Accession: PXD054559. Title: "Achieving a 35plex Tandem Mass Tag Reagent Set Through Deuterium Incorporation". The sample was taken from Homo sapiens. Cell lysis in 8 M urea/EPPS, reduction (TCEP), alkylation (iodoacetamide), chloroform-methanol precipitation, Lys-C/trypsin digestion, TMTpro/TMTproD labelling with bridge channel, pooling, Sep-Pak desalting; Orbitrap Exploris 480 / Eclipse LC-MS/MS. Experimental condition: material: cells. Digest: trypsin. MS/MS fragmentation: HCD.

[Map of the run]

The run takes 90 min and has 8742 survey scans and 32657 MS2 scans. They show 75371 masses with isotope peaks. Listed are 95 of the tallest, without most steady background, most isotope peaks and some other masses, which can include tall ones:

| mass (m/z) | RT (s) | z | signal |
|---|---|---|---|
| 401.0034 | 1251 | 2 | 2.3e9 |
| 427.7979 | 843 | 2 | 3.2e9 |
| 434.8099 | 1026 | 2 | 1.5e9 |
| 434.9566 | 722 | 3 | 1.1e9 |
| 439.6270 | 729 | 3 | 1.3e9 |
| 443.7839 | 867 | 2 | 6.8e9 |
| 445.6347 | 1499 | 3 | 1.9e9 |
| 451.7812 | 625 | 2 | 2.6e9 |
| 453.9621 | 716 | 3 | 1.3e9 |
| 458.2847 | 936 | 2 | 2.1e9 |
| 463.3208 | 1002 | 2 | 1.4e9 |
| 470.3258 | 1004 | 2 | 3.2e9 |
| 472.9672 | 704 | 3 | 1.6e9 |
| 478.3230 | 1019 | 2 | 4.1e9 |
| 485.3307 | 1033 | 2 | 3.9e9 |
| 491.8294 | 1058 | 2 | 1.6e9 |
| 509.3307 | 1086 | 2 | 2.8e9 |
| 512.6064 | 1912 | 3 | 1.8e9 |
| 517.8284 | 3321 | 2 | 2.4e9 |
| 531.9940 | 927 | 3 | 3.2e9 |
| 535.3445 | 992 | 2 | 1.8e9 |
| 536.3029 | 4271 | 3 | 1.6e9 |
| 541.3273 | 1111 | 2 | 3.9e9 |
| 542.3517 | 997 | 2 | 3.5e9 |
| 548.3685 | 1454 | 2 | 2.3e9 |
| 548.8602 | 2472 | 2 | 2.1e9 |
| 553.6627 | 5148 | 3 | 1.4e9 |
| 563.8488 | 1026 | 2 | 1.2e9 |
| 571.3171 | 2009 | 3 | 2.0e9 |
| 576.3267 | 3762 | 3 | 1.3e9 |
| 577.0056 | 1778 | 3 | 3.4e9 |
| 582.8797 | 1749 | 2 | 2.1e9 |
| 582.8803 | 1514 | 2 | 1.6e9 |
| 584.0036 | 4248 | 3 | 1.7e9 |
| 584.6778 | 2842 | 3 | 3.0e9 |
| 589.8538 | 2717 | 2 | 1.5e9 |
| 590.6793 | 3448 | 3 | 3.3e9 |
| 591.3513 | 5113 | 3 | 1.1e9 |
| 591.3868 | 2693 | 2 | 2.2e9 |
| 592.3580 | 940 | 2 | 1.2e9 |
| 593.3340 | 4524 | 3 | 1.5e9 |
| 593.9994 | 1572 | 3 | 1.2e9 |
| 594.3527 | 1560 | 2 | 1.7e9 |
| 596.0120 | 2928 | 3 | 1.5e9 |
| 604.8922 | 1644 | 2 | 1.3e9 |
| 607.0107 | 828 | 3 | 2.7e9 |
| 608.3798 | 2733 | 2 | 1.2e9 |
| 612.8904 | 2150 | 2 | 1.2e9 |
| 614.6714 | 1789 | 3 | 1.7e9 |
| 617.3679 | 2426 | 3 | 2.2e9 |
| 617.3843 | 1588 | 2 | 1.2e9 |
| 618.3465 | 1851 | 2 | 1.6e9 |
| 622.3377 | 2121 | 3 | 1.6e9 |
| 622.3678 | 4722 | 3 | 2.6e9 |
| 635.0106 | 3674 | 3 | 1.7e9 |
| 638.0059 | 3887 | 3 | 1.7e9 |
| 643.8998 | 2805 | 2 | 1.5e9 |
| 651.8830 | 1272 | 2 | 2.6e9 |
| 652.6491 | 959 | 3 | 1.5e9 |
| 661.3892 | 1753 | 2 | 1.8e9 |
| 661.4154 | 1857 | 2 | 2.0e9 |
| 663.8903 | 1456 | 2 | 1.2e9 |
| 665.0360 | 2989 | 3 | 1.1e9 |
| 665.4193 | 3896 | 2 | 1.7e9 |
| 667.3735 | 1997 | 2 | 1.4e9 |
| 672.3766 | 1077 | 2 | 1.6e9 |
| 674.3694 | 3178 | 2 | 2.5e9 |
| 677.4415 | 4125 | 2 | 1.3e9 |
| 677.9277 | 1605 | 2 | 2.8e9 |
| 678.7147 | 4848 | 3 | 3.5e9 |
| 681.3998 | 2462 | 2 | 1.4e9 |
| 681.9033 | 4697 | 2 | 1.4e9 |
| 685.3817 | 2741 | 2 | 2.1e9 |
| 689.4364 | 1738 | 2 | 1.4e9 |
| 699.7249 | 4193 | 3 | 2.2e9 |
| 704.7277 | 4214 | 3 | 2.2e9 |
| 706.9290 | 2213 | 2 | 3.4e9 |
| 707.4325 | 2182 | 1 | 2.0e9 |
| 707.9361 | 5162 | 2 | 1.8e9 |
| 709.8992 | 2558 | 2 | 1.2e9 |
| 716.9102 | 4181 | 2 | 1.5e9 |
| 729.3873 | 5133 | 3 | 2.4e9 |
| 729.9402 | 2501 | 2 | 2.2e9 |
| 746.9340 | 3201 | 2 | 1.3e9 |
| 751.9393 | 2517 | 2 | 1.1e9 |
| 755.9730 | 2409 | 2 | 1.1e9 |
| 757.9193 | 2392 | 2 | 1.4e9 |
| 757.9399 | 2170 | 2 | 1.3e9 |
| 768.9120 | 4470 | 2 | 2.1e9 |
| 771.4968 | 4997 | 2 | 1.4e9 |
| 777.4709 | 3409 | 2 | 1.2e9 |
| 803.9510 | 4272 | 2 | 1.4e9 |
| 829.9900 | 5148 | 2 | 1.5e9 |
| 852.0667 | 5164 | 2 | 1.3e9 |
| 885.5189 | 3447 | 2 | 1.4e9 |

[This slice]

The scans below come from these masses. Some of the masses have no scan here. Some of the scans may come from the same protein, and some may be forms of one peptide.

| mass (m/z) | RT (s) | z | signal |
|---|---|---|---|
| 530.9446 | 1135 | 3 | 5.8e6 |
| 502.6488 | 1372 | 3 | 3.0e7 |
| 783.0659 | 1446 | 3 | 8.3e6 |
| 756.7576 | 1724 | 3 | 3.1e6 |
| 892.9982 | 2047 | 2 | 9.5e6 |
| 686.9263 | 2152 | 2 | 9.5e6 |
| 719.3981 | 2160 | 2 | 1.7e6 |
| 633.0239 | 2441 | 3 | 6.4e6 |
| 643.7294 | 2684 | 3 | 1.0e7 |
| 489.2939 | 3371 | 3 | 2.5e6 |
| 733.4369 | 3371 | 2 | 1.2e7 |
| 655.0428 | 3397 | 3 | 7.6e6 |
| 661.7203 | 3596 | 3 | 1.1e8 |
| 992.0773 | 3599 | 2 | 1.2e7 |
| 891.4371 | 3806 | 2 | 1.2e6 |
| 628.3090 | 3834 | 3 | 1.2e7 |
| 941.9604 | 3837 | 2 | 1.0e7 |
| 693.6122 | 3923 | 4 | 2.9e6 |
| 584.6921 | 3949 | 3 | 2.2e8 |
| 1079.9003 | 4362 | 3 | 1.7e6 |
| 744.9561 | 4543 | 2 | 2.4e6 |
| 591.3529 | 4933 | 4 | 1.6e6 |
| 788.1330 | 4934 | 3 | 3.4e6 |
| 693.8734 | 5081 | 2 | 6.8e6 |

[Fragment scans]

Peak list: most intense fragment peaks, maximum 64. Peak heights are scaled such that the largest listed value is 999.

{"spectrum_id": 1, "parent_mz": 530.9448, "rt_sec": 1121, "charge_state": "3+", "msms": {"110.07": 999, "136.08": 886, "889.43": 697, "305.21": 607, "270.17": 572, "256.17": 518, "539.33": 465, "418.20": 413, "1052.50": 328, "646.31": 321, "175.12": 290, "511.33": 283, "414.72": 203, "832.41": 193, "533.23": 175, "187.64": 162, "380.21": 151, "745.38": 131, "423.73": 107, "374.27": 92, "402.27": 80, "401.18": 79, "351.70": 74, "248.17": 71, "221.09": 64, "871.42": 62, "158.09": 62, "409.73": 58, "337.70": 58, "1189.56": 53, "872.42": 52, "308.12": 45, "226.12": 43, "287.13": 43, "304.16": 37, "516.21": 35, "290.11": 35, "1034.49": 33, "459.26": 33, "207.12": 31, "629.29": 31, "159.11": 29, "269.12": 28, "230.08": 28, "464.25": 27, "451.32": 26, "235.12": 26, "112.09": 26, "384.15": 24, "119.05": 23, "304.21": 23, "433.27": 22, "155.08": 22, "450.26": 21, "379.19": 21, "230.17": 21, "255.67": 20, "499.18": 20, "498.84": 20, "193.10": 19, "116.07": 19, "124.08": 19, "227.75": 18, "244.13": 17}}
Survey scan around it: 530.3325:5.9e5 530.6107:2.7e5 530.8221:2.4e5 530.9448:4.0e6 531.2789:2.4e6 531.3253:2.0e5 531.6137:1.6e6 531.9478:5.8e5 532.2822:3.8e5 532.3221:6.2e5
Interpreted peaks: 110.07: imm(H), 112.09: imm(R-17), 136.08: imm(Y), 158.09: y(1)-17, 175.12: y(1), 193.10: YG-28 internal, 221.09: YG internal, 226.12: GSV-18 internal, 230.08: DN internal, 244.13: GSV internal, 270.17: b(2)(2+), 287.13: y(2)-17, 290.11: YGS-18 internal, 304.16: y(2), 305.21: intact tag, 308.12: YGS internal, 351.70: b(3)(2+), 374.27: a(1), 380.21: b(4)(2+), 401.18: y(3)-17, 402.27: b(1), 414.72: b(5)-18(2+), 418.20: y(3), 423.73: b(5)(2+), 464.25: b(6)-18(2+), 511.33: a(2), 516.21: y(4)-17, 533.23: y(4), 539.33: b(2), 629.29: y(5)-17, 646.31: y(5), 745.38: y(6), 832.41: y(7), 871.42: y(8)-18, 872.42: y(8)-17, 889.43: y(8), 1034.49: y(9)-18, 1052.50: y(9), 1189.56: y(10)
Top hit: [TMTpro]-PHYGSVLDNER
Reliability: 99%
From: Ras GTPase-activating-like protein IQGAP1 (IQGAP1, P46940)

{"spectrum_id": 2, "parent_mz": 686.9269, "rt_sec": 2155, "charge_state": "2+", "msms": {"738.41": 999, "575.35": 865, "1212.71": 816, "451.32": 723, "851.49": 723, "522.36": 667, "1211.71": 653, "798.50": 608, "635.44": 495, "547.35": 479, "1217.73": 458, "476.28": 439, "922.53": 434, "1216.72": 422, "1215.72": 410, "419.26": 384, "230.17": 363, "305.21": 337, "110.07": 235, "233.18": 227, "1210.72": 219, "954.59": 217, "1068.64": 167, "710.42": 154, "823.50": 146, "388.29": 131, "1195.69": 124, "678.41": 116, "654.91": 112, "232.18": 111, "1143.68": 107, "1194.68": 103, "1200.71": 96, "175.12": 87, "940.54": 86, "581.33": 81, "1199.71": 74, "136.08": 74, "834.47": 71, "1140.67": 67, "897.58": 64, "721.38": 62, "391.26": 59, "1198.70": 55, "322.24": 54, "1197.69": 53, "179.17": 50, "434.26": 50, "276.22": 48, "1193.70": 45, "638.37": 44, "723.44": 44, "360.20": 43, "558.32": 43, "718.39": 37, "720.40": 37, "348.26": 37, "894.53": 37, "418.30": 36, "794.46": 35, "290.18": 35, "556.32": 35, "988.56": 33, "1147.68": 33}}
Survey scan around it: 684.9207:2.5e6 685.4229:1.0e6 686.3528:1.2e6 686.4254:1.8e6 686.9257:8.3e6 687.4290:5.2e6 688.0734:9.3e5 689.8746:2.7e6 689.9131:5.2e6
Interpreted peaks: 136.08: imm(Y), 305.21: intact tag, 391.26: a(1), 419.26: b(1), 451.32: y(1), 476.28: b(2), 522.36: y(2), 547.35: a(3), 558.32: b(3)-17, 575.35: b(3), 635.44: y(3), 678.41: p-17(2+), 710.42: a(4), 720.40: b(4)-18, 721.38: b(4)-17, 738.41: b(4), 798.50: y(4), 823.50: a(5), 834.47: b(5)-17, 851.49: b(5), 894.53: a(6), 897.58: y(5), 922.53: b(6), 954.59: y(6)
Top hit: [TMTpro]-NGVYLAK[TMTpro]
Reliability: 99%
From: Ras GTPase-activating-like protein IQGAP1 (IQGAP1, P46940) (or a close relative)

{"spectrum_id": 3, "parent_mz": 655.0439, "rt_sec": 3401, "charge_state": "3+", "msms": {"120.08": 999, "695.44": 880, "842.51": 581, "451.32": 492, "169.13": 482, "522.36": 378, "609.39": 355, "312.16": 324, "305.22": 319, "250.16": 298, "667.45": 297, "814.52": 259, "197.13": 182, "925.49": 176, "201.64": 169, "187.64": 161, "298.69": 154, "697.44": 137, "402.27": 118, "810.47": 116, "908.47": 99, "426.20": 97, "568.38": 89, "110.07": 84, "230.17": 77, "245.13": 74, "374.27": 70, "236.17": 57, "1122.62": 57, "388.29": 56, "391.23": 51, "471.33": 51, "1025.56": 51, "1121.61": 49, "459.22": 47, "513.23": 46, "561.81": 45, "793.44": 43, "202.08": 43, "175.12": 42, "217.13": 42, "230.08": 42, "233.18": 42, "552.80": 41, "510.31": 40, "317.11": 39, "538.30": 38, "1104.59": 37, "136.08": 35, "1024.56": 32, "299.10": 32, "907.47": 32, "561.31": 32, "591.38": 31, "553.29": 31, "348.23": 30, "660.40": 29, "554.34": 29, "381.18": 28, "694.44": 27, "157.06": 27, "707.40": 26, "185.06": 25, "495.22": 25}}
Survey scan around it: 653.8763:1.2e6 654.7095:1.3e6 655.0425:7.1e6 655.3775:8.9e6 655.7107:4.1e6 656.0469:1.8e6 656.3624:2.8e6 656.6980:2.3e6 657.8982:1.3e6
Interpreted peaks: 120.08: imm(F), 169.13: PV-28 internal, 197.13: PV internal, 202.08: NS internal, 217.13: FP-28 internal, 230.08: DN internal, 245.13: FP internal, 299.10: DNS-18 internal, 305.22: intact tag, 312.16: PVD internal, 317.11: DNS internal, 374.27: a(1), 402.27: b(1), 426.20: PVDN internal, 451.32: y(1), 459.22: FPVD internal, 471.33: a(2), 513.23: PVDNS internal, 522.36: y(2), 538.30: PPVFP internal, 552.80: y(8)-17(2+), 561.31: y(8)(2+), 568.38: a(3), 591.38: y(3)-18, 609.39: y(3), 667.45: a(4), 695.44: b(4), 793.44: y(5)-17, 810.47: y(5), 814.52: a(5), 842.51: b(5), 907.47: y(6)-18, 908.47: y(6)-17, 925.49: y(6), 1024.56: y(7), 1104.59: y(8)-17, 1121.61: y(8), 1122.62: y(8) 13C
Top hit: [TMTpro]-PPPVFPVDNSSAK[TMTpro]
Reliability: 99%
From: FMR1-interacting protein NUFIP2 (NUFIP2, Q7Z417)

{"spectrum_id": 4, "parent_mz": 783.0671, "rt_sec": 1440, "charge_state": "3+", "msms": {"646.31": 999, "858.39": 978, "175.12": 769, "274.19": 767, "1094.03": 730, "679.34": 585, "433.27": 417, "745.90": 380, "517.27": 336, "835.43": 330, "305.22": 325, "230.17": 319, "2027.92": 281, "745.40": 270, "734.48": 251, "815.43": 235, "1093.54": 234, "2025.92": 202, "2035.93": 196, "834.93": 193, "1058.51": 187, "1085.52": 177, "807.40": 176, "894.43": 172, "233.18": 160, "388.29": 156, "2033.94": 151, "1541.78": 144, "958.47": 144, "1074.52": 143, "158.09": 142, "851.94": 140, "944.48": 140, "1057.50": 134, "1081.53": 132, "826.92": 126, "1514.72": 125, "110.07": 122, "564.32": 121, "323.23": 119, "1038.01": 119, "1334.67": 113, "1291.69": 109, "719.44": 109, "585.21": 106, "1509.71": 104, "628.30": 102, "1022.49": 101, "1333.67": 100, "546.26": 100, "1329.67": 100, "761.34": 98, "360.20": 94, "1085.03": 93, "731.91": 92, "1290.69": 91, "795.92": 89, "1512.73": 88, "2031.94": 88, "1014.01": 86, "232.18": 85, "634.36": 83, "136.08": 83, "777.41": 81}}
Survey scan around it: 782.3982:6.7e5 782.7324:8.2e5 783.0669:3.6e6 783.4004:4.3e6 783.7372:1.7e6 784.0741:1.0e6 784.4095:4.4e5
Interpreted peaks: 136.08: imm(Y), 158.09: y(1)-17, 175.12: y(1), 274.19: y(2), 305.22: intact tag, 433.27: b(1), 517.27: y(4), 564.32: b(2), 585.21: PDENE internal, 628.30: y(5)-18, 646.31: y(5), 679.34: b(3), 745.40: b(7)(2+), 745.90: b(7)(2+) 13C, 761.34: y(6), 807.40: b(4), 834.93: y(11)(2+), 835.43: y(11)(2+) 13C, 858.39: y(7), 894.43: b(5), 1057.50: b(6), 1290.69: y(8), 1291.69: y(8) 13C
Top hit: [TMTpro]-QMDQSYK[TMTpro]PDENEVR
Reliability: 99%
From: Bifunctional purine biosynthesis protein ATIC (ATIC, P31939)

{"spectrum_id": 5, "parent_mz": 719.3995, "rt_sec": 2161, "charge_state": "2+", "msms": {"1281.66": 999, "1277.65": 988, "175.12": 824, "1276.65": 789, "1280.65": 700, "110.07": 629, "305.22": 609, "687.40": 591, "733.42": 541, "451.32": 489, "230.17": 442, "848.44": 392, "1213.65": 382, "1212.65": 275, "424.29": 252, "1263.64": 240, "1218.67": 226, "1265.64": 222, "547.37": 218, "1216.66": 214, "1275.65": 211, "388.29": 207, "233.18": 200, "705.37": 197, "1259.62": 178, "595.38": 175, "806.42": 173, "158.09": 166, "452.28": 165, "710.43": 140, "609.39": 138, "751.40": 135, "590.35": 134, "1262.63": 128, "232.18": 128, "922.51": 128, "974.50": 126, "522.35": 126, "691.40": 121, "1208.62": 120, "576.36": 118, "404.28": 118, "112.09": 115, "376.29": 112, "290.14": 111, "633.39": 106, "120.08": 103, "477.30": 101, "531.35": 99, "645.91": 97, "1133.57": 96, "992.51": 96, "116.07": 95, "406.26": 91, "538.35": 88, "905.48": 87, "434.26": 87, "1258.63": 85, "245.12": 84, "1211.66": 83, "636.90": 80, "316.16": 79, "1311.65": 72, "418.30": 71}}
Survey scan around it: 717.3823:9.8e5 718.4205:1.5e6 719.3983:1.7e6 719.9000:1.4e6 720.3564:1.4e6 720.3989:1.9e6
Interpreted peaks: 112.09: imm(R-17), 158.09: y(1)-17, 175.12: y(1), 245.12: y(2)-17, 305.22: intact tag, 316.16: y(3)-17, 590.35: b(3), 705.37: b(4), 733.42: y(7), 806.42: b(5), 848.44: y(8), 905.48: b(6), 974.50: b(7)-18, 992.51: b(7)
Top hit: [TMTpro]-GLDDTVSIASR
Reliability: 99%
From: Msx2-interacting protein (SPEN, Q96T58)

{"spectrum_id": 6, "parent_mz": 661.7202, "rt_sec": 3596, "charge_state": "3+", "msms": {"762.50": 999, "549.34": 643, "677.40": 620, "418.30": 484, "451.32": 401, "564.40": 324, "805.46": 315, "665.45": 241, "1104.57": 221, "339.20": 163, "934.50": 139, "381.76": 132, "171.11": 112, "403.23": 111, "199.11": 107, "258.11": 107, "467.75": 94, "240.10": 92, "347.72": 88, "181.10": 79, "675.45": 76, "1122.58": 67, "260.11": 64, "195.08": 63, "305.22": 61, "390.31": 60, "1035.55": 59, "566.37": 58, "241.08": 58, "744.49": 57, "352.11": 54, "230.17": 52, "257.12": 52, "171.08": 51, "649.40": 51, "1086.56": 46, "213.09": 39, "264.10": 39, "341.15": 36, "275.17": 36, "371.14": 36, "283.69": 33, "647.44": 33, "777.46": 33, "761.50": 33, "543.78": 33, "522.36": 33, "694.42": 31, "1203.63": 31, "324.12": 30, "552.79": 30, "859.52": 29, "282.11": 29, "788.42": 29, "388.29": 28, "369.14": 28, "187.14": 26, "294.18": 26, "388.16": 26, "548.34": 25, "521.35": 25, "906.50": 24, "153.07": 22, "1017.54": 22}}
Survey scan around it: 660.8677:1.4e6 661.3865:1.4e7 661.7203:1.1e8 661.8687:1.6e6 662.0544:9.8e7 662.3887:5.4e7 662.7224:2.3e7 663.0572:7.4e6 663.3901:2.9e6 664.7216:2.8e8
Interpreted peaks: 171.11: PT-28 internal, 181.10: PT-18 internal, 199.11: PT internal, 240.10: QE-18 internal, 257.12: QQ internal, 258.11: QE internal, 260.11: MQ internal, 305.22: intact tag, 381.76: y(4)(2+), 388.16: MQQ internal, 390.31: a(1), 418.30: b(1), 451.32: y(1), 521.35: a(2), 549.34: b(2), 564.40: y(2), 647.44: y(3)-18, 649.40: a(3), 665.45: y(3), 677.40: b(3), 744.49: y(4)-18, 762.50: y(4), 777.46: a(4), 805.46: b(4), 906.50: a(5), 934.50: b(5), 1017.54: b(6)-18, 1035.55: b(6), 1104.57: b(7)-18, 1122.58: b(7), 1203.63: b(8)-18
Top hit: [TMTpro]-IMQQETSVPTLK[TMTpro]
Reliability: 99%
From: FMR1-interacting protein NUFIP2 (NUFIP2, Q7Z417)

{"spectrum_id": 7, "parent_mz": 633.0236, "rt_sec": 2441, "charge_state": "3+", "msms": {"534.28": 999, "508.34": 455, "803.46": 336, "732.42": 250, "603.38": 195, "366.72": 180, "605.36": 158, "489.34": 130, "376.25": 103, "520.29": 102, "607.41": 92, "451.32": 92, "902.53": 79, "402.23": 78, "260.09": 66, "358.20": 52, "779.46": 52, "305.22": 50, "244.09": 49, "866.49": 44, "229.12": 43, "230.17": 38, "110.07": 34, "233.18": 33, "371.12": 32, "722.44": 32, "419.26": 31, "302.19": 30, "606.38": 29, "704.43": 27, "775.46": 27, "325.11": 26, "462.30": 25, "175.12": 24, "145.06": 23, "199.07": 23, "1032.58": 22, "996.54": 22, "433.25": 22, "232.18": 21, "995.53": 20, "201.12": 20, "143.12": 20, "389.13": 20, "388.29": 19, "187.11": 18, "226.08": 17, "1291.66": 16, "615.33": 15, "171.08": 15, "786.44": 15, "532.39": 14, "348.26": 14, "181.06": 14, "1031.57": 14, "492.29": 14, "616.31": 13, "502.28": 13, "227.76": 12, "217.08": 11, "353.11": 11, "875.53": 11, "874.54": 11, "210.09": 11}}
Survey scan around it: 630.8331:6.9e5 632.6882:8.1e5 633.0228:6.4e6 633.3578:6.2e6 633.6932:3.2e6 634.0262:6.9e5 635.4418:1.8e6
Interpreted peaks: 145.06: SG internal, 199.07: ES-18 internal, 201.12: VE-28 internal, 217.08: ES internal, 226.08: NE-18 internal, 229.12: VE internal, 244.09: NE internal, 260.09: SGD internal, 305.22: intact tag, 348.26: a(1), 376.25: b(1), 389.13: ESGD internal, 451.32: y(1), 489.34: b(2), 508.34: y(2), 603.38: b(3), 607.41: y(3), 704.43: y(4)-18, 722.44: y(4), 732.42: b(4), 775.46: a(5), 779.46: y(5), 803.46: b(5), 866.49: y(6), 874.54: a(6), 875.53: a(6) 13C, 902.53: b(6), 995.53: y(7), 996.54: y(7) 13C, 1031.57: b(7)
Top hit: [TMTpro]-AINEAVESGDVGK[TMTpro]
Reliability: 99%
From: Ras GTPase-activating-like protein IQGAP1 (IQGAP1, P46940)

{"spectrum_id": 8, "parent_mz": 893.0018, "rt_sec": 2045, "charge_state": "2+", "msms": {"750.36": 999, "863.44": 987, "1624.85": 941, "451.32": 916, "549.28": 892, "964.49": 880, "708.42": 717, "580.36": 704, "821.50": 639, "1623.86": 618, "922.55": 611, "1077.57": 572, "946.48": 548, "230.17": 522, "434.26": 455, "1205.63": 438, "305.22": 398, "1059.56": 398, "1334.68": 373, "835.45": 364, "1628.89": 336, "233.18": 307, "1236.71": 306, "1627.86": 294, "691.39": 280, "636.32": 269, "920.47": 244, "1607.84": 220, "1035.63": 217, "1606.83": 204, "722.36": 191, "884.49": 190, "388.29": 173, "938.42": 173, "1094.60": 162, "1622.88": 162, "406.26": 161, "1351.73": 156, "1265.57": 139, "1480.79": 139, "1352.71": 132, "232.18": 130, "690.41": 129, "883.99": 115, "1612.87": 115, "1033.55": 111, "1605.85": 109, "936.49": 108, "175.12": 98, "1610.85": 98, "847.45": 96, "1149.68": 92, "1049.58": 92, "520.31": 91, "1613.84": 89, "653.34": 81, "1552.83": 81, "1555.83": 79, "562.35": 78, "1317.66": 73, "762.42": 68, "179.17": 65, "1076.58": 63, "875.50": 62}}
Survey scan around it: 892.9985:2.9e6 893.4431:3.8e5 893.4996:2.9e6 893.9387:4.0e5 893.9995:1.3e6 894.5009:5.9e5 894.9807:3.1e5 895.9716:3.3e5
Interpreted peaks: 305.22: intact tag, 406.26: a(1), 434.26: b(1), 451.32: y(1), 549.28: b(2), 562.35: y(2)-18, 580.36: y(2), 636.32: b(3), 690.41: y(3)-18, 691.39: y(3)-17, 708.42: y(3), 722.36: a(4), 750.36: b(4), 821.50: y(4), 835.45: a(5), 863.44: b(5), 883.99: p-18(2+), 884.49: p-17(2+), 922.55: y(5), 936.49: a(6), 946.48: b(6)-18, 964.49: b(6), 1035.63: y(6), 1049.58: a(7), 1059.56: b(7)-18, 1077.57: b(7), 1149.68: y(7), 1205.63: b(8), 1236.71: y(8), 1317.66: b(9)-17, 1334.68: b(9), 1351.73: y(9)
Top hit: [TMTpro]-EDSNLTLQEK[TMTpro]
Reliability: 99%
From: Ras GTPase-activating-like protein IQGAP1 (IQGAP1, P46940)

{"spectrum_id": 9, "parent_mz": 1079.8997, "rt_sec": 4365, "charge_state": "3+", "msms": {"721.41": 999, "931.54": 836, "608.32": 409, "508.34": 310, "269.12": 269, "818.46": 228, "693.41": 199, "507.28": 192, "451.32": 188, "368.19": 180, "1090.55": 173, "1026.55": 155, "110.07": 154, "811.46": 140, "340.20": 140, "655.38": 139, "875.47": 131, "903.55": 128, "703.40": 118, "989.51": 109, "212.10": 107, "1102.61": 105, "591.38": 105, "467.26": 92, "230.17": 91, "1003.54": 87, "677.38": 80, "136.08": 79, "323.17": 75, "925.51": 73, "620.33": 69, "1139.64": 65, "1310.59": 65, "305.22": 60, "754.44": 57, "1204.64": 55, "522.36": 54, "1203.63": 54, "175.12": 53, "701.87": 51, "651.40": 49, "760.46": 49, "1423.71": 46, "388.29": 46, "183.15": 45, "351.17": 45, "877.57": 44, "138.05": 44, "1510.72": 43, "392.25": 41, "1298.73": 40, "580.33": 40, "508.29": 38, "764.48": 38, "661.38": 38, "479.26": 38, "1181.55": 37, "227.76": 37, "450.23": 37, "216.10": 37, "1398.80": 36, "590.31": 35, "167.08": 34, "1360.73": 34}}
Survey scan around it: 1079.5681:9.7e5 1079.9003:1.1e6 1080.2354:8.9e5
Interpreted peaks: 136.08: imm(Y), 212.10: PN internal, 216.10: TN internal, 269.12: PNG internal, 305.22: intact tag, 368.19: PNGV internal, 392.25: b(1), 451.32: y(1), 467.26: PNGVV internal, 479.26: PIPNG internal, 507.28: b(2), 508.34: y(2), 580.33: a(3), 590.31: b(3)-18, 591.38: y(3)-64, 608.32: b(3), 655.38: y(3), 693.41: a(4), 703.40: b(4)-18, 721.41: b(4), 754.44: y(4)-64, 811.46: y(5)-64, 818.46: b(5), 875.47: y(5), 903.55: a(6), 925.51: y(6)-64, 931.54: b(6), 989.51: y(6), 1026.55: y(7)-64, 1090.55: y(7), 1139.64: y(8)-64, 1203.63: y(8), 1204.64: y(8) 13C, 1298.73: b(10), 1423.71: y(10)
Top hit: [TMTpro]-SDTIPIPNGVVTNNSGYITNGYM[Oxidation]GK[TMTpro] as its M+1 isotope
Reliability: 95%
From: FMR1-interacting protein NUFIP2 (NUFIP2, Q7Z417)

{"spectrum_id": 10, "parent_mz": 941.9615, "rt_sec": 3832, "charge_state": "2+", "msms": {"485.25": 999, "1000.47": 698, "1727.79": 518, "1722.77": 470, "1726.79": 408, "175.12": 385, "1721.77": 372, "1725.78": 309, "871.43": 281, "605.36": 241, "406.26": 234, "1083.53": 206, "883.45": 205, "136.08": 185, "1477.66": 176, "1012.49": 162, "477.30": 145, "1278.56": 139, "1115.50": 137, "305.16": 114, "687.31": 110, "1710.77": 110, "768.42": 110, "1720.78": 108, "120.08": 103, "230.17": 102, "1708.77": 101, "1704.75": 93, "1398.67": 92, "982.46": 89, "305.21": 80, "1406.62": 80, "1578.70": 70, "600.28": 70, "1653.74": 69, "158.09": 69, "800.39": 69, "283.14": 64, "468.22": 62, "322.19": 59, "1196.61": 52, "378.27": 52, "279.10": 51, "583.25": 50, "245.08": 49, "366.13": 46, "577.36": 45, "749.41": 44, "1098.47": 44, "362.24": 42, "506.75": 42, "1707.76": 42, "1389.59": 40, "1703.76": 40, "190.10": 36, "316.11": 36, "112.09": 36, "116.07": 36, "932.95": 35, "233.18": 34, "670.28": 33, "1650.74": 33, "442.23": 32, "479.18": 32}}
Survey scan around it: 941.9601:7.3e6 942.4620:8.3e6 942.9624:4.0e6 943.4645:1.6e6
Interpreted peaks: 112.09: imm(R-17), 120.08: imm(F), 136.08: imm(Y), 158.09: y(1)-17, 175.12: y(1), 245.08: DE internal, 279.10: YD internal, 305.16: y(2)-17, 305.21: intact tag, 316.11: DEA internal, 322.19: y(2), 366.13: SDY internal, 378.27: a(1), 406.26: b(1), 468.22: y(3)-17, 477.30: b(2), 479.18: YDEA internal, 485.25: y(3), 577.36: a(3), 583.25: y(4)-17, 600.28: y(4), 605.36: b(3), 670.28: y(5)-17, 687.31: y(5), 768.42: b(4), 800.39: y(6), 871.43: y(7), 883.45: b(5), 932.95: p-18(2+), 982.46: y(8)-18, 1000.47: y(8), 1012.49: b(6), 1083.53: b(7), 1098.47: y(9)-17, 1115.50: y(9), 1196.61: b(8), 1278.56: y(10), 1389.59: y(11)-17, 1398.67: b(10), 1406.62: y(11), 1477.66: y(12)
Top hit: [TMTpro]-TAQYDEAISDYFR
Reliability: 99%
From: Bifunctional purine biosynthesis protein ATIC (ATIC, P31939)

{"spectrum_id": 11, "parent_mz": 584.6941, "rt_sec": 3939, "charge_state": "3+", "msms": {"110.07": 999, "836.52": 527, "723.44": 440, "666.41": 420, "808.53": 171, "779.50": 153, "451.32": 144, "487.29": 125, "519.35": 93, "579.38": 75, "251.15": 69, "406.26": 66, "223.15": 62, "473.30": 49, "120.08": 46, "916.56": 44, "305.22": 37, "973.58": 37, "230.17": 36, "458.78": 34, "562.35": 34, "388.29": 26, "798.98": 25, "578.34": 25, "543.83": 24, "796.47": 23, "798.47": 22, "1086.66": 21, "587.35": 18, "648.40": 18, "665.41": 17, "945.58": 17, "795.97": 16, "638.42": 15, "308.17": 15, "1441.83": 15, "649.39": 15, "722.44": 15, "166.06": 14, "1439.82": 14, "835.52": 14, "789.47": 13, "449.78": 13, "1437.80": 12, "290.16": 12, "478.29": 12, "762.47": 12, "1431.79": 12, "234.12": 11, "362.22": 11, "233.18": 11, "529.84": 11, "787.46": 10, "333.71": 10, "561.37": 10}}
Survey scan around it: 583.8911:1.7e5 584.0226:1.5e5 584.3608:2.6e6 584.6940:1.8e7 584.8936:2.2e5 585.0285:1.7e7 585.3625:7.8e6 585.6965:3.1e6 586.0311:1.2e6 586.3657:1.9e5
Interpreted peaks: 110.07: imm(H), 120.08: imm(F), 223.15: LH-28 internal, 251.15: LH internal, 305.22: intact tag, 308.17: GLH internal, 333.71: y(3)(2+), 406.26: b(1), 449.78: y(5)-18(2+), 451.32: y(1), 458.78: y(5)(2+), 478.29: b(6)-18(2+), 487.29: b(6)(2+), 519.35: b(2), 543.83: b(7)(2+), 561.37: y(2)-18, 562.35: y(2)-17, 578.34: b(8)-18(2+), 579.38: y(2), 587.35: b(8)(2+), 638.42: a(3), 648.40: b(3)-18, 649.39: y(3)-17, 666.41: b(3), 723.44: b(4), 762.47: y(4)-17, 779.50: y(4), 808.53: a(5), 836.52: b(5), 916.56: y(5), 945.58: a(6), 973.58: b(6), 1086.66: b(7)
Top hit: [TMTpro]-TLFGLHLSQK[TMTpro]
Reliability: 99%
From: Bifunctional purine biosynthesis protein ATIC (ATIC, P31939)

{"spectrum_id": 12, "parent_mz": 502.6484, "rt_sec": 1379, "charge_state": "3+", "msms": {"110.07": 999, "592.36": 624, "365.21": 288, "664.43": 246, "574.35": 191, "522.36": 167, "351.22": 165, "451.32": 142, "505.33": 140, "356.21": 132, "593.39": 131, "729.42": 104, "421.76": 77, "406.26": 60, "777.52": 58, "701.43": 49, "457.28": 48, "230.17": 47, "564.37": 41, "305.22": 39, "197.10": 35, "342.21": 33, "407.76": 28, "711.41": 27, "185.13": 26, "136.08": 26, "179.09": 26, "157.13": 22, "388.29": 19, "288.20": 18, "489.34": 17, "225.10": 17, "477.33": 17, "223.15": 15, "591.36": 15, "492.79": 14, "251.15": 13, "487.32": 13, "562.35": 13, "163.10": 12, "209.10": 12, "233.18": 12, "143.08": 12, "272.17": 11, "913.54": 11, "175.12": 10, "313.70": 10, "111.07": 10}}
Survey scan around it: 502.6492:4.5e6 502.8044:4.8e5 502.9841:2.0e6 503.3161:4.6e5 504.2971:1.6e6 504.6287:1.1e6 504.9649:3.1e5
Interpreted peaks: 110.07: imm(H), 143.08: AA internal, 157.13: LA-28 internal, 185.13: LA internal, 197.10: SH-28 internal, 223.15: HL-28 internal, 225.10: SH internal, 251.15: HL internal, 305.22: intact tag, 356.21: b(4)-18(2+), 365.21: b(4)(2+), 406.26: b(1), 421.76: b(5)(2+), 451.32: y(1), 457.28: b(6)(2+), 477.33: a(2), 487.32: b(2)-18, 492.79: b(7)(2+), 505.33: b(2), 522.36: y(2), 564.37: a(3), 574.35: b(3)-18, 592.36: b(3), 593.39: y(3), 664.43: y(4), 701.43: a(4), 711.41: b(4)-18, 729.42: b(4), 777.52: y(5), 913.54: b(6)
Top hit: [TMTpro]-TVSHLAAAK[TMTpro]
Reliability: 99%
From: Msx2-interacting protein (SPEN, Q96T58)

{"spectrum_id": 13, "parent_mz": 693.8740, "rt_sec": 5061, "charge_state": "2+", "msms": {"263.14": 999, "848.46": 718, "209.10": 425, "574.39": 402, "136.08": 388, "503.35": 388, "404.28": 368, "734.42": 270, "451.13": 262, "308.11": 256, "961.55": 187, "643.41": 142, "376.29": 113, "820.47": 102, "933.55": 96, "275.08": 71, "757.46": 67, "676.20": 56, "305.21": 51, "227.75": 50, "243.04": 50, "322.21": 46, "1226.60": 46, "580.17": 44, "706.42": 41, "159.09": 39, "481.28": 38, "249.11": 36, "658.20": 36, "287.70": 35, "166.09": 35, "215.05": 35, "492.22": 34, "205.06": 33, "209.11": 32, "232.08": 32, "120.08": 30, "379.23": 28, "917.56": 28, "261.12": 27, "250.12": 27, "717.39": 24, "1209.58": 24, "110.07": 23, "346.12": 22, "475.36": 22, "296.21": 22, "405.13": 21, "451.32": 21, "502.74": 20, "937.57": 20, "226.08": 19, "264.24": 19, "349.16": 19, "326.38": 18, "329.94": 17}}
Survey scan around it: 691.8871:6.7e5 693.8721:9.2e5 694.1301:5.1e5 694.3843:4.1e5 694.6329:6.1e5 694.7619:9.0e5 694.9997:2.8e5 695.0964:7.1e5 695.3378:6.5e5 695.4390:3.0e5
Interpreted peaks: 120.08: imm(F), 136.08: imm(Y), 166.09: y(1), 232.08: AC[Carbamidomethyl] internal, 261.12: YP internal, 263.14: y(2), 275.08: C[Carbamidomethyl]N internal, 305.21: intact tag, 346.12: AC[Carbamidomethyl]N internal, 376.29: a(1), 404.28: b(1), 475.36: a(2), 503.35: b(2), 574.39: b(3), 706.42: a(4), 734.42: b(4), 820.47: a(5), 848.46: b(5), 933.55: a(6), 961.55: b(6)
Top hit: [TMTpro]-VVAC[Carbamidomethyl]NLYPF
Reliability: 99%
From: Bifunctional purine biosynthesis protein ATIC (ATIC, P31939)

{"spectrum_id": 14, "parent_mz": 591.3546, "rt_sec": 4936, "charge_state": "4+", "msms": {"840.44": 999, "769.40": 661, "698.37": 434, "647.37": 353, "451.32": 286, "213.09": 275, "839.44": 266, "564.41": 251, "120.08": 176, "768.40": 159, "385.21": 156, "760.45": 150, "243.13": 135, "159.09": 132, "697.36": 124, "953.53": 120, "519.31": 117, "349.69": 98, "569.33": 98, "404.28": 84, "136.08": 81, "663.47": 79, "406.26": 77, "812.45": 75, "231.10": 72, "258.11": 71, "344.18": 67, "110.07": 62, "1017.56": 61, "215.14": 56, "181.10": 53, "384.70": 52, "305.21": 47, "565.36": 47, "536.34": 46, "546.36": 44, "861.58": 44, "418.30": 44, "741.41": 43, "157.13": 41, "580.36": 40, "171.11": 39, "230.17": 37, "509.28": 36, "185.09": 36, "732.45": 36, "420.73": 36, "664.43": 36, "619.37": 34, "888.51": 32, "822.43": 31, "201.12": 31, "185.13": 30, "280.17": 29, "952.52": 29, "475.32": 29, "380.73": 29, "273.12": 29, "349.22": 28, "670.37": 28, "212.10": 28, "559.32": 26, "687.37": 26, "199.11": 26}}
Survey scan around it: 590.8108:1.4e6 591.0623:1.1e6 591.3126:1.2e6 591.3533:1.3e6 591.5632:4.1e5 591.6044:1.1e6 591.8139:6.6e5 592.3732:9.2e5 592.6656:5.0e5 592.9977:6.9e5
Interpreted peaks: 273.12: TGN internal, 305.21: intact tag, 404.28: b(1), 451.32: y(1), 519.31: b(2), 564.41: y(2), 619.37: a(3), 647.37: b(3), 663.47: y(3), 760.45: b(4), 861.58: y(5), 888.51: b(5), 1017.56: b(6)
Top hit: [TMTpro]-VDQIQEIVTGNPTVIK[TMTpro]
Reliability: 99%
From: Ras GTPase-activating-like protein IQGAP1 (IQGAP1, P46940)

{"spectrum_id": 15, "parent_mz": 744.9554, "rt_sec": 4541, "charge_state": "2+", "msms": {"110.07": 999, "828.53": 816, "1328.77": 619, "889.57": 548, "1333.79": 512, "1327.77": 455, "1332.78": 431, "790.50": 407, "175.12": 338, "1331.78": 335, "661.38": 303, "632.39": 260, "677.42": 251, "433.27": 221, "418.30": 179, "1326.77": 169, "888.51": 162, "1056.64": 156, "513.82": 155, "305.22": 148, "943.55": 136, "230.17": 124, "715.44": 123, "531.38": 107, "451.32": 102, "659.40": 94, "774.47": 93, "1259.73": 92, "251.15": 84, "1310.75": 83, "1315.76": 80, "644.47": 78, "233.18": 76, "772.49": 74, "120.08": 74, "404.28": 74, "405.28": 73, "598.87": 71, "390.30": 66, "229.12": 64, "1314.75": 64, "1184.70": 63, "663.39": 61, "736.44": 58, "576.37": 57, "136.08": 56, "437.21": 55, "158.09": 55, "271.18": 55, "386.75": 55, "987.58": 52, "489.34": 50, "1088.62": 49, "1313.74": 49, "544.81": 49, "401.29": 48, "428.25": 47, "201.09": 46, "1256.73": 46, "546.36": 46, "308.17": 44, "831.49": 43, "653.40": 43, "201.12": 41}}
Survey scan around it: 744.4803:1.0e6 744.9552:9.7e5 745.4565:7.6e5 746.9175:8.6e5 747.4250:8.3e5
Interpreted peaks: 158.09: y(1)-17, 175.12: y(1), 271.18: y(2)-17, 305.22: intact tag, 401.29: y(3), 405.28: a(1), 433.27: b(1), 546.36: b(2), 661.38: b(3), 715.44: y(7), 736.44: p-17(2+), 774.47: b(4), 828.53: y(8), 831.49: b(5), 888.51: b(6), 943.55: y(9), 987.58: b(7), 1056.64: y(10), 1088.62: b(8)
Top hit: [TMTpro]-QIDIGGVTLLR
Reliability: 99%
From: Bifunctional purine biosynthesis protein ATIC (ATIC, P31939)

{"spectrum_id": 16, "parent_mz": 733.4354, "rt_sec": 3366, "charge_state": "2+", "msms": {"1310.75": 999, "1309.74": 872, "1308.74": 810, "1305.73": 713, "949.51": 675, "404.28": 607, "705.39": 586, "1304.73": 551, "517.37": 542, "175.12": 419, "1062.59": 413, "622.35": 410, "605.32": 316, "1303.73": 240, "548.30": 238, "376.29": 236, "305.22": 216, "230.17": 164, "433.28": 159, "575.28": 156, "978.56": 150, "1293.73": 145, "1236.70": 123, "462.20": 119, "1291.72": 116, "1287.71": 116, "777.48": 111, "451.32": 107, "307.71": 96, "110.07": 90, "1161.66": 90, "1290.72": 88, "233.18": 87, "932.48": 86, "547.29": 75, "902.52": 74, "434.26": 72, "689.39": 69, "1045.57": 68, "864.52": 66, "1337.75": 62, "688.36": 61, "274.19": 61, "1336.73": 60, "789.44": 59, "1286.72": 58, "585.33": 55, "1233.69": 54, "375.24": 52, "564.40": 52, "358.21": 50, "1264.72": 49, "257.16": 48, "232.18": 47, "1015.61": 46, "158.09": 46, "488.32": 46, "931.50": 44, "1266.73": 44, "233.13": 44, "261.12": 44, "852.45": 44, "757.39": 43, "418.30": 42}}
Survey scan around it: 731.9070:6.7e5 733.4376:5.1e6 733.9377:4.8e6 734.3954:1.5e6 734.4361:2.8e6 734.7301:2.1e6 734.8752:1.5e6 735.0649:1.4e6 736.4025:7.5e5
Interpreted peaks: 158.09: y(1)-17, 175.12: y(1), 257.16: y(2)-17, 274.19: y(2), 305.22: intact tag, 358.21: y(3)-17, 375.24: y(3), 376.29: a(1), 404.28: b(1), 462.20: PYSN internal, 488.32: y(4), 517.37: b(2), 575.28: PYSNI internal, 585.33: y(5)-17, 689.39: y(6), 777.48: b(4), 852.45: y(7), 864.52: b(5), 931.50: y(8)-18, 932.48: y(8)-17, 949.51: y(8), 978.56: b(6), 1045.57: y(9)-17, 1062.59: y(9)
Top hit: [TMTpro]-VLPYSNITVR
Reliability: 99%
From: Msx2-interacting protein (SPEN, Q96T58)

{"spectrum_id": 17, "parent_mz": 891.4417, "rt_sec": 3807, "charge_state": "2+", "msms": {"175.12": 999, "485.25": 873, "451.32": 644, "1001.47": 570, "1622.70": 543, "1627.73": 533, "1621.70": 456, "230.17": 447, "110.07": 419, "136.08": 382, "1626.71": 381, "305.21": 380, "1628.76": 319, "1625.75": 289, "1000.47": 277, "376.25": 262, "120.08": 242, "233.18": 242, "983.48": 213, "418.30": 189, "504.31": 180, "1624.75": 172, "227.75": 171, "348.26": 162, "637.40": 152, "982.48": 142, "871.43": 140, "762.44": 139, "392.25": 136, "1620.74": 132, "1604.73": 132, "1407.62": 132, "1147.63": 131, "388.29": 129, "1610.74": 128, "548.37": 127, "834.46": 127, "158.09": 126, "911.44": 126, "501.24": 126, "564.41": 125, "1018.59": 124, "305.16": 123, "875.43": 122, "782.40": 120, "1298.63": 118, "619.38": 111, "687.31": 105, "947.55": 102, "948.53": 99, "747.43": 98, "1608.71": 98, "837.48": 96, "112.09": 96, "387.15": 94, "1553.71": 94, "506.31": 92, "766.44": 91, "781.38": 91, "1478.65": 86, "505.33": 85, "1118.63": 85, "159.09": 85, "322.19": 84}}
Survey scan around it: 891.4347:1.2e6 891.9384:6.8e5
Compared with scan 10, the neutral mass is about 101.04 Da lighter. Shared peaks include that scan's y(1), y(2), y(3), y(5), y(7) and y(8). Moved by the same mass: scan 10's b(2) to 376.25 (b(1) here), b(3) to 504.31 (b(2) here), b(5) to 782.40 (b(4) here), b(6) to 911.44 (b(5) here), b(7) to 982.48 (b(6) here).
Interpreted peaks: 112.09: imm(R-17), 120.08: imm(F), 136.08: imm(Y), 158.09: y(1)-17, 175.12: y(1), 305.16: y(2)-17, 305.21: intact tag, 322.19: y(2), 348.26: a(1), 376.25: b(1), 485.25: y(3), 504.31: b(2), 687.31: y(5), 782.40: b(4), 871.43: y(7), 911.44: b(5), 982.48: b(6), 1000.47: y(8)
Top hit: [TMTpro]-AQYDEAISDYFR
Reliability: 99%
From: Bifunctional purine biosynthesis protein ATIC (ATIC, P31939)

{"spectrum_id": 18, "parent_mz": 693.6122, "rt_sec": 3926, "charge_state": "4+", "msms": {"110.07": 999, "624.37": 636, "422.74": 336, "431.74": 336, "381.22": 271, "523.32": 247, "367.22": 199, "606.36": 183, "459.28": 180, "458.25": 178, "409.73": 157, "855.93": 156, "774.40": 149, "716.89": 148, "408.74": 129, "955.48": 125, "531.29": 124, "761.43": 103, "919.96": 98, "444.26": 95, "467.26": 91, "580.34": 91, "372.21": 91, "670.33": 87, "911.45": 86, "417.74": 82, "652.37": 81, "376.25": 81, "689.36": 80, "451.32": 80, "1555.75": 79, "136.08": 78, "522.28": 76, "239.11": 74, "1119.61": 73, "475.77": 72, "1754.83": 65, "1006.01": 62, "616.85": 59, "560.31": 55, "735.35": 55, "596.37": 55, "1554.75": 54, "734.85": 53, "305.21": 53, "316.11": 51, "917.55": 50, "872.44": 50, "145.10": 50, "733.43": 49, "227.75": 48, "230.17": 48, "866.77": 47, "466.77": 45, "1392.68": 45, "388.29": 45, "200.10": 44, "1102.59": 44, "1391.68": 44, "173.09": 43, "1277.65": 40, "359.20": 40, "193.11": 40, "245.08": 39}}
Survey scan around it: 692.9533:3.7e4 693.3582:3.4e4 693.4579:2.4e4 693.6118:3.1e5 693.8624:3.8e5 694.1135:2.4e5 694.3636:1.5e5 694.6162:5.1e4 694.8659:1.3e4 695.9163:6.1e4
Interpreted peaks: 110.07: imm(H), 136.08: imm(Y), 145.10: TA-28 internal, 173.09: TA internal, 200.10: AQ internal, 239.11: TH internal, 245.08: DE internal, 305.21: intact tag, 316.11: DEA internal, 372.21: b(4)-18(2+), 376.25: b(1), 381.22: b(4)(2+), 422.74: b(5)-18(2+), 431.74: b(5)(2+), 451.32: y(1), 458.25: b(6)-18(2+), 459.28: y(4)(2+), 467.26: b(6)(2+), 522.28: b(7)-18(2+), 523.32: b(2), 531.29: b(7)(2+), 560.31: y(6)(2+), 596.37: a(3), 606.36: b(3)-18, 616.85: y(7)(2+), 624.37: b(3), 652.37: y(8)(2+), 670.33: b(9)(2+), 689.36: p-17(4+), 716.89: y(9)(2+), 734.85: b(10)(2+), 735.35: b(10)(2+) 13C, 774.40: y(10)(2+), 855.93: y(11)(2+), 911.45: y(12)-17(2+), 917.55: y(4), 919.96: y(12)(2+), 955.48: y(13)(2+), 1006.01: y(14)(2+), 1102.59: y(6)-17, 1119.61: y(6)
Top hit: [TMTpro]-AFTHTAQYDEAISDYFRK[TMTpro]
Reliability: 99%
From: Bifunctional purine biosynthesis protein ATIC (ATIC, P31939)

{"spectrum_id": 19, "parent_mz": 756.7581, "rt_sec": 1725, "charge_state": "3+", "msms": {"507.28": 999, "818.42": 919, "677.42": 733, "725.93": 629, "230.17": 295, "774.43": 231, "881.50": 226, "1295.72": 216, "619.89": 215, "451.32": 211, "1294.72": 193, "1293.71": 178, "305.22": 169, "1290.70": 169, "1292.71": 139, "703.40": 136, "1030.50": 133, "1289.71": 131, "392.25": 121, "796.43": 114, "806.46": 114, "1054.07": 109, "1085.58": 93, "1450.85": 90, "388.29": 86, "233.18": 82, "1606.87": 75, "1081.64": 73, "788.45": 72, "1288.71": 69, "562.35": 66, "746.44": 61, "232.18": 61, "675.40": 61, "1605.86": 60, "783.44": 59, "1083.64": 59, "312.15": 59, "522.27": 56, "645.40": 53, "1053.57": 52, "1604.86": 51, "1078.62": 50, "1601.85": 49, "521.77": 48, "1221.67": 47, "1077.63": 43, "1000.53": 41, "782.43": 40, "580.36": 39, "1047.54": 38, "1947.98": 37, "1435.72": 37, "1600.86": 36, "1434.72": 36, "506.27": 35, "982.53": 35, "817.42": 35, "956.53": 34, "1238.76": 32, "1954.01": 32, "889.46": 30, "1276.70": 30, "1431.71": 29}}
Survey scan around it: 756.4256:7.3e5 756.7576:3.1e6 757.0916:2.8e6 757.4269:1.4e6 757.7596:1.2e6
Interpreted peaks: 305.22: intact tag, 312.15: DPV internal, 392.25: b(1), 451.32: y(1), 507.28: b(2), 562.35: y(2)-18, 580.36: y(2), 619.89: y(5)(2+), 645.40: PDK[TMTpro] internal, 675.40: a(4), 677.42: y(3), 703.40: b(4), 725.93: y(7)(2+), 774.43: y(8)-18(2+), 783.44: y(8)(2+), 788.45: y(4)-18, 796.43: b(9)(2+), 806.46: y(4), 818.42: b(5), 881.50: y(10)(2+), 956.53: PVDPDK[TMTpro] internal, 1000.53: PDK[TMTpro]EPE internal, 1030.50: b(7), 1238.76: y(5), 1450.85: y(7)
Top hit: [TMTpro]-SDPVDPDK[TMTpro]EPEK[TMTpro]
Reliability: 99%
From: Msx2-interacting protein (SPEN, Q96T58)

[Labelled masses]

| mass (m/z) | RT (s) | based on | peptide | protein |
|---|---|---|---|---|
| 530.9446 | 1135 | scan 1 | [TMTpro]-PHYGSVLDNER | IQGAP1 |
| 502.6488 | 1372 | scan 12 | [TMTpro]-TVSHLAAAK[TMTpro] | SPEN |
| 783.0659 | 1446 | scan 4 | [TMTpro]-QMDQSYK[TMTpro]PDENEVR | ATIC |
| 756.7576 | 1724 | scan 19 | [TMTpro]-SDPVDPDK[TMTpro]EPEK[TMTpro] | SPEN |
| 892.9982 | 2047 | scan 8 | [TMTpro]-EDSNLTLQEK[TMTpro] | IQGAP1 |
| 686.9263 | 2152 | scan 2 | [TMTpro]-NGVYLAK[TMTpro] | IQGAP1 (or a close relative) |
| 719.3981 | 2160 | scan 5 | [TMTpro]-GLDDTVSIASR | SPEN |
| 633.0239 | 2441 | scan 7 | [TMTpro]-AINEAVESGDVGK[TMTpro] | IQGAP1 |
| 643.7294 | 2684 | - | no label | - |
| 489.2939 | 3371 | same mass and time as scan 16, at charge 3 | [TMTpro]-VLPYSNITVR | SPEN |
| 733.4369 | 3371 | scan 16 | [TMTpro]-VLPYSNITVR | SPEN |
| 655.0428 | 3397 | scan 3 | [TMTpro]-PPPVFPVDNSSAK[TMTpro] | NUFIP2 |
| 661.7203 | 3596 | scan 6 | [TMTpro]-IMQQETSVPTLK[TMTpro] | NUFIP2 |
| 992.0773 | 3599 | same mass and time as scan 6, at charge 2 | [TMTpro]-IMQQETSVPTLK[TMTpro] | NUFIP2 |
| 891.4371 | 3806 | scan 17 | [TMTpro]-AQYDEAISDYFR | ATIC |
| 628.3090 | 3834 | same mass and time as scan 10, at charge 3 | [TMTpro]-TAQYDEAISDYFR | ATIC |
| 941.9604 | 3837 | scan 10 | [TMTpro]-TAQYDEAISDYFR | ATIC |
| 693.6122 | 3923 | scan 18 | [TMTpro]-AFTHTAQYDEAISDYFRK[TMTpro] | ATIC |
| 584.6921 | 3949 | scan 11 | [TMTpro]-TLFGLHLSQK[TMTpro] | ATIC |
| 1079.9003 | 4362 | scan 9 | [TMTpro]-SDTIPIPNGVVTNNSGYITNGYM[Oxidation]GK[TMTpro] as its M+1 isotope | NUFIP2 |
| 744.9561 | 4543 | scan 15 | [TMTpro]-QIDIGGVTLLR | ATIC |
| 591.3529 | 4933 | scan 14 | [TMTpro]-VDQIQEIVTGNPTVIK[TMTpro] | IQGAP1 |
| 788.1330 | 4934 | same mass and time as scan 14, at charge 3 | [TMTpro]-VDQIQEIVTGNPTVIK[TMTpro] | IQGAP1 |
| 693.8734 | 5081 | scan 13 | [TMTpro]-VVAC[Carbamidomethyl]NLYPF | ATIC |

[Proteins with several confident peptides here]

- Scans 1, 2, 7, 8 and 14: 5 peptides of Ras GTPase-activating-like protein IQGAP1 (IQGAP1, P46940). These scans cover residues 15-25, 74-80, 629-641, 1038-1053 and 1446-1455 of its 1657 residues. 1 of the peptides could also come from a close relative.
- Scans 3, 6 and 9: 3 peptides of FMR1-interacting protein NUFIP2 (NUFIP2, Q7Z417). These scans cover residues 181-205, 244-255 and 339-351 of its 695 residues.
- Scans 4, 10, 11, 13, 15, 17 and 18: 7 peptides of Bifunctional purine biosynthesis protein ATIC (ATIC, P31939). These scans cover residues 98-106, 123-133, 178-195 and 366-389 of its 592 residues.
- Scans 5, 12, 16 and 19: 4 peptides of Msx2-interacting protein (SPEN, Q96T58). These scans cover residues 90-100, 1294-1303, 2139-2150 and 3012-3020 of its 3664 residues.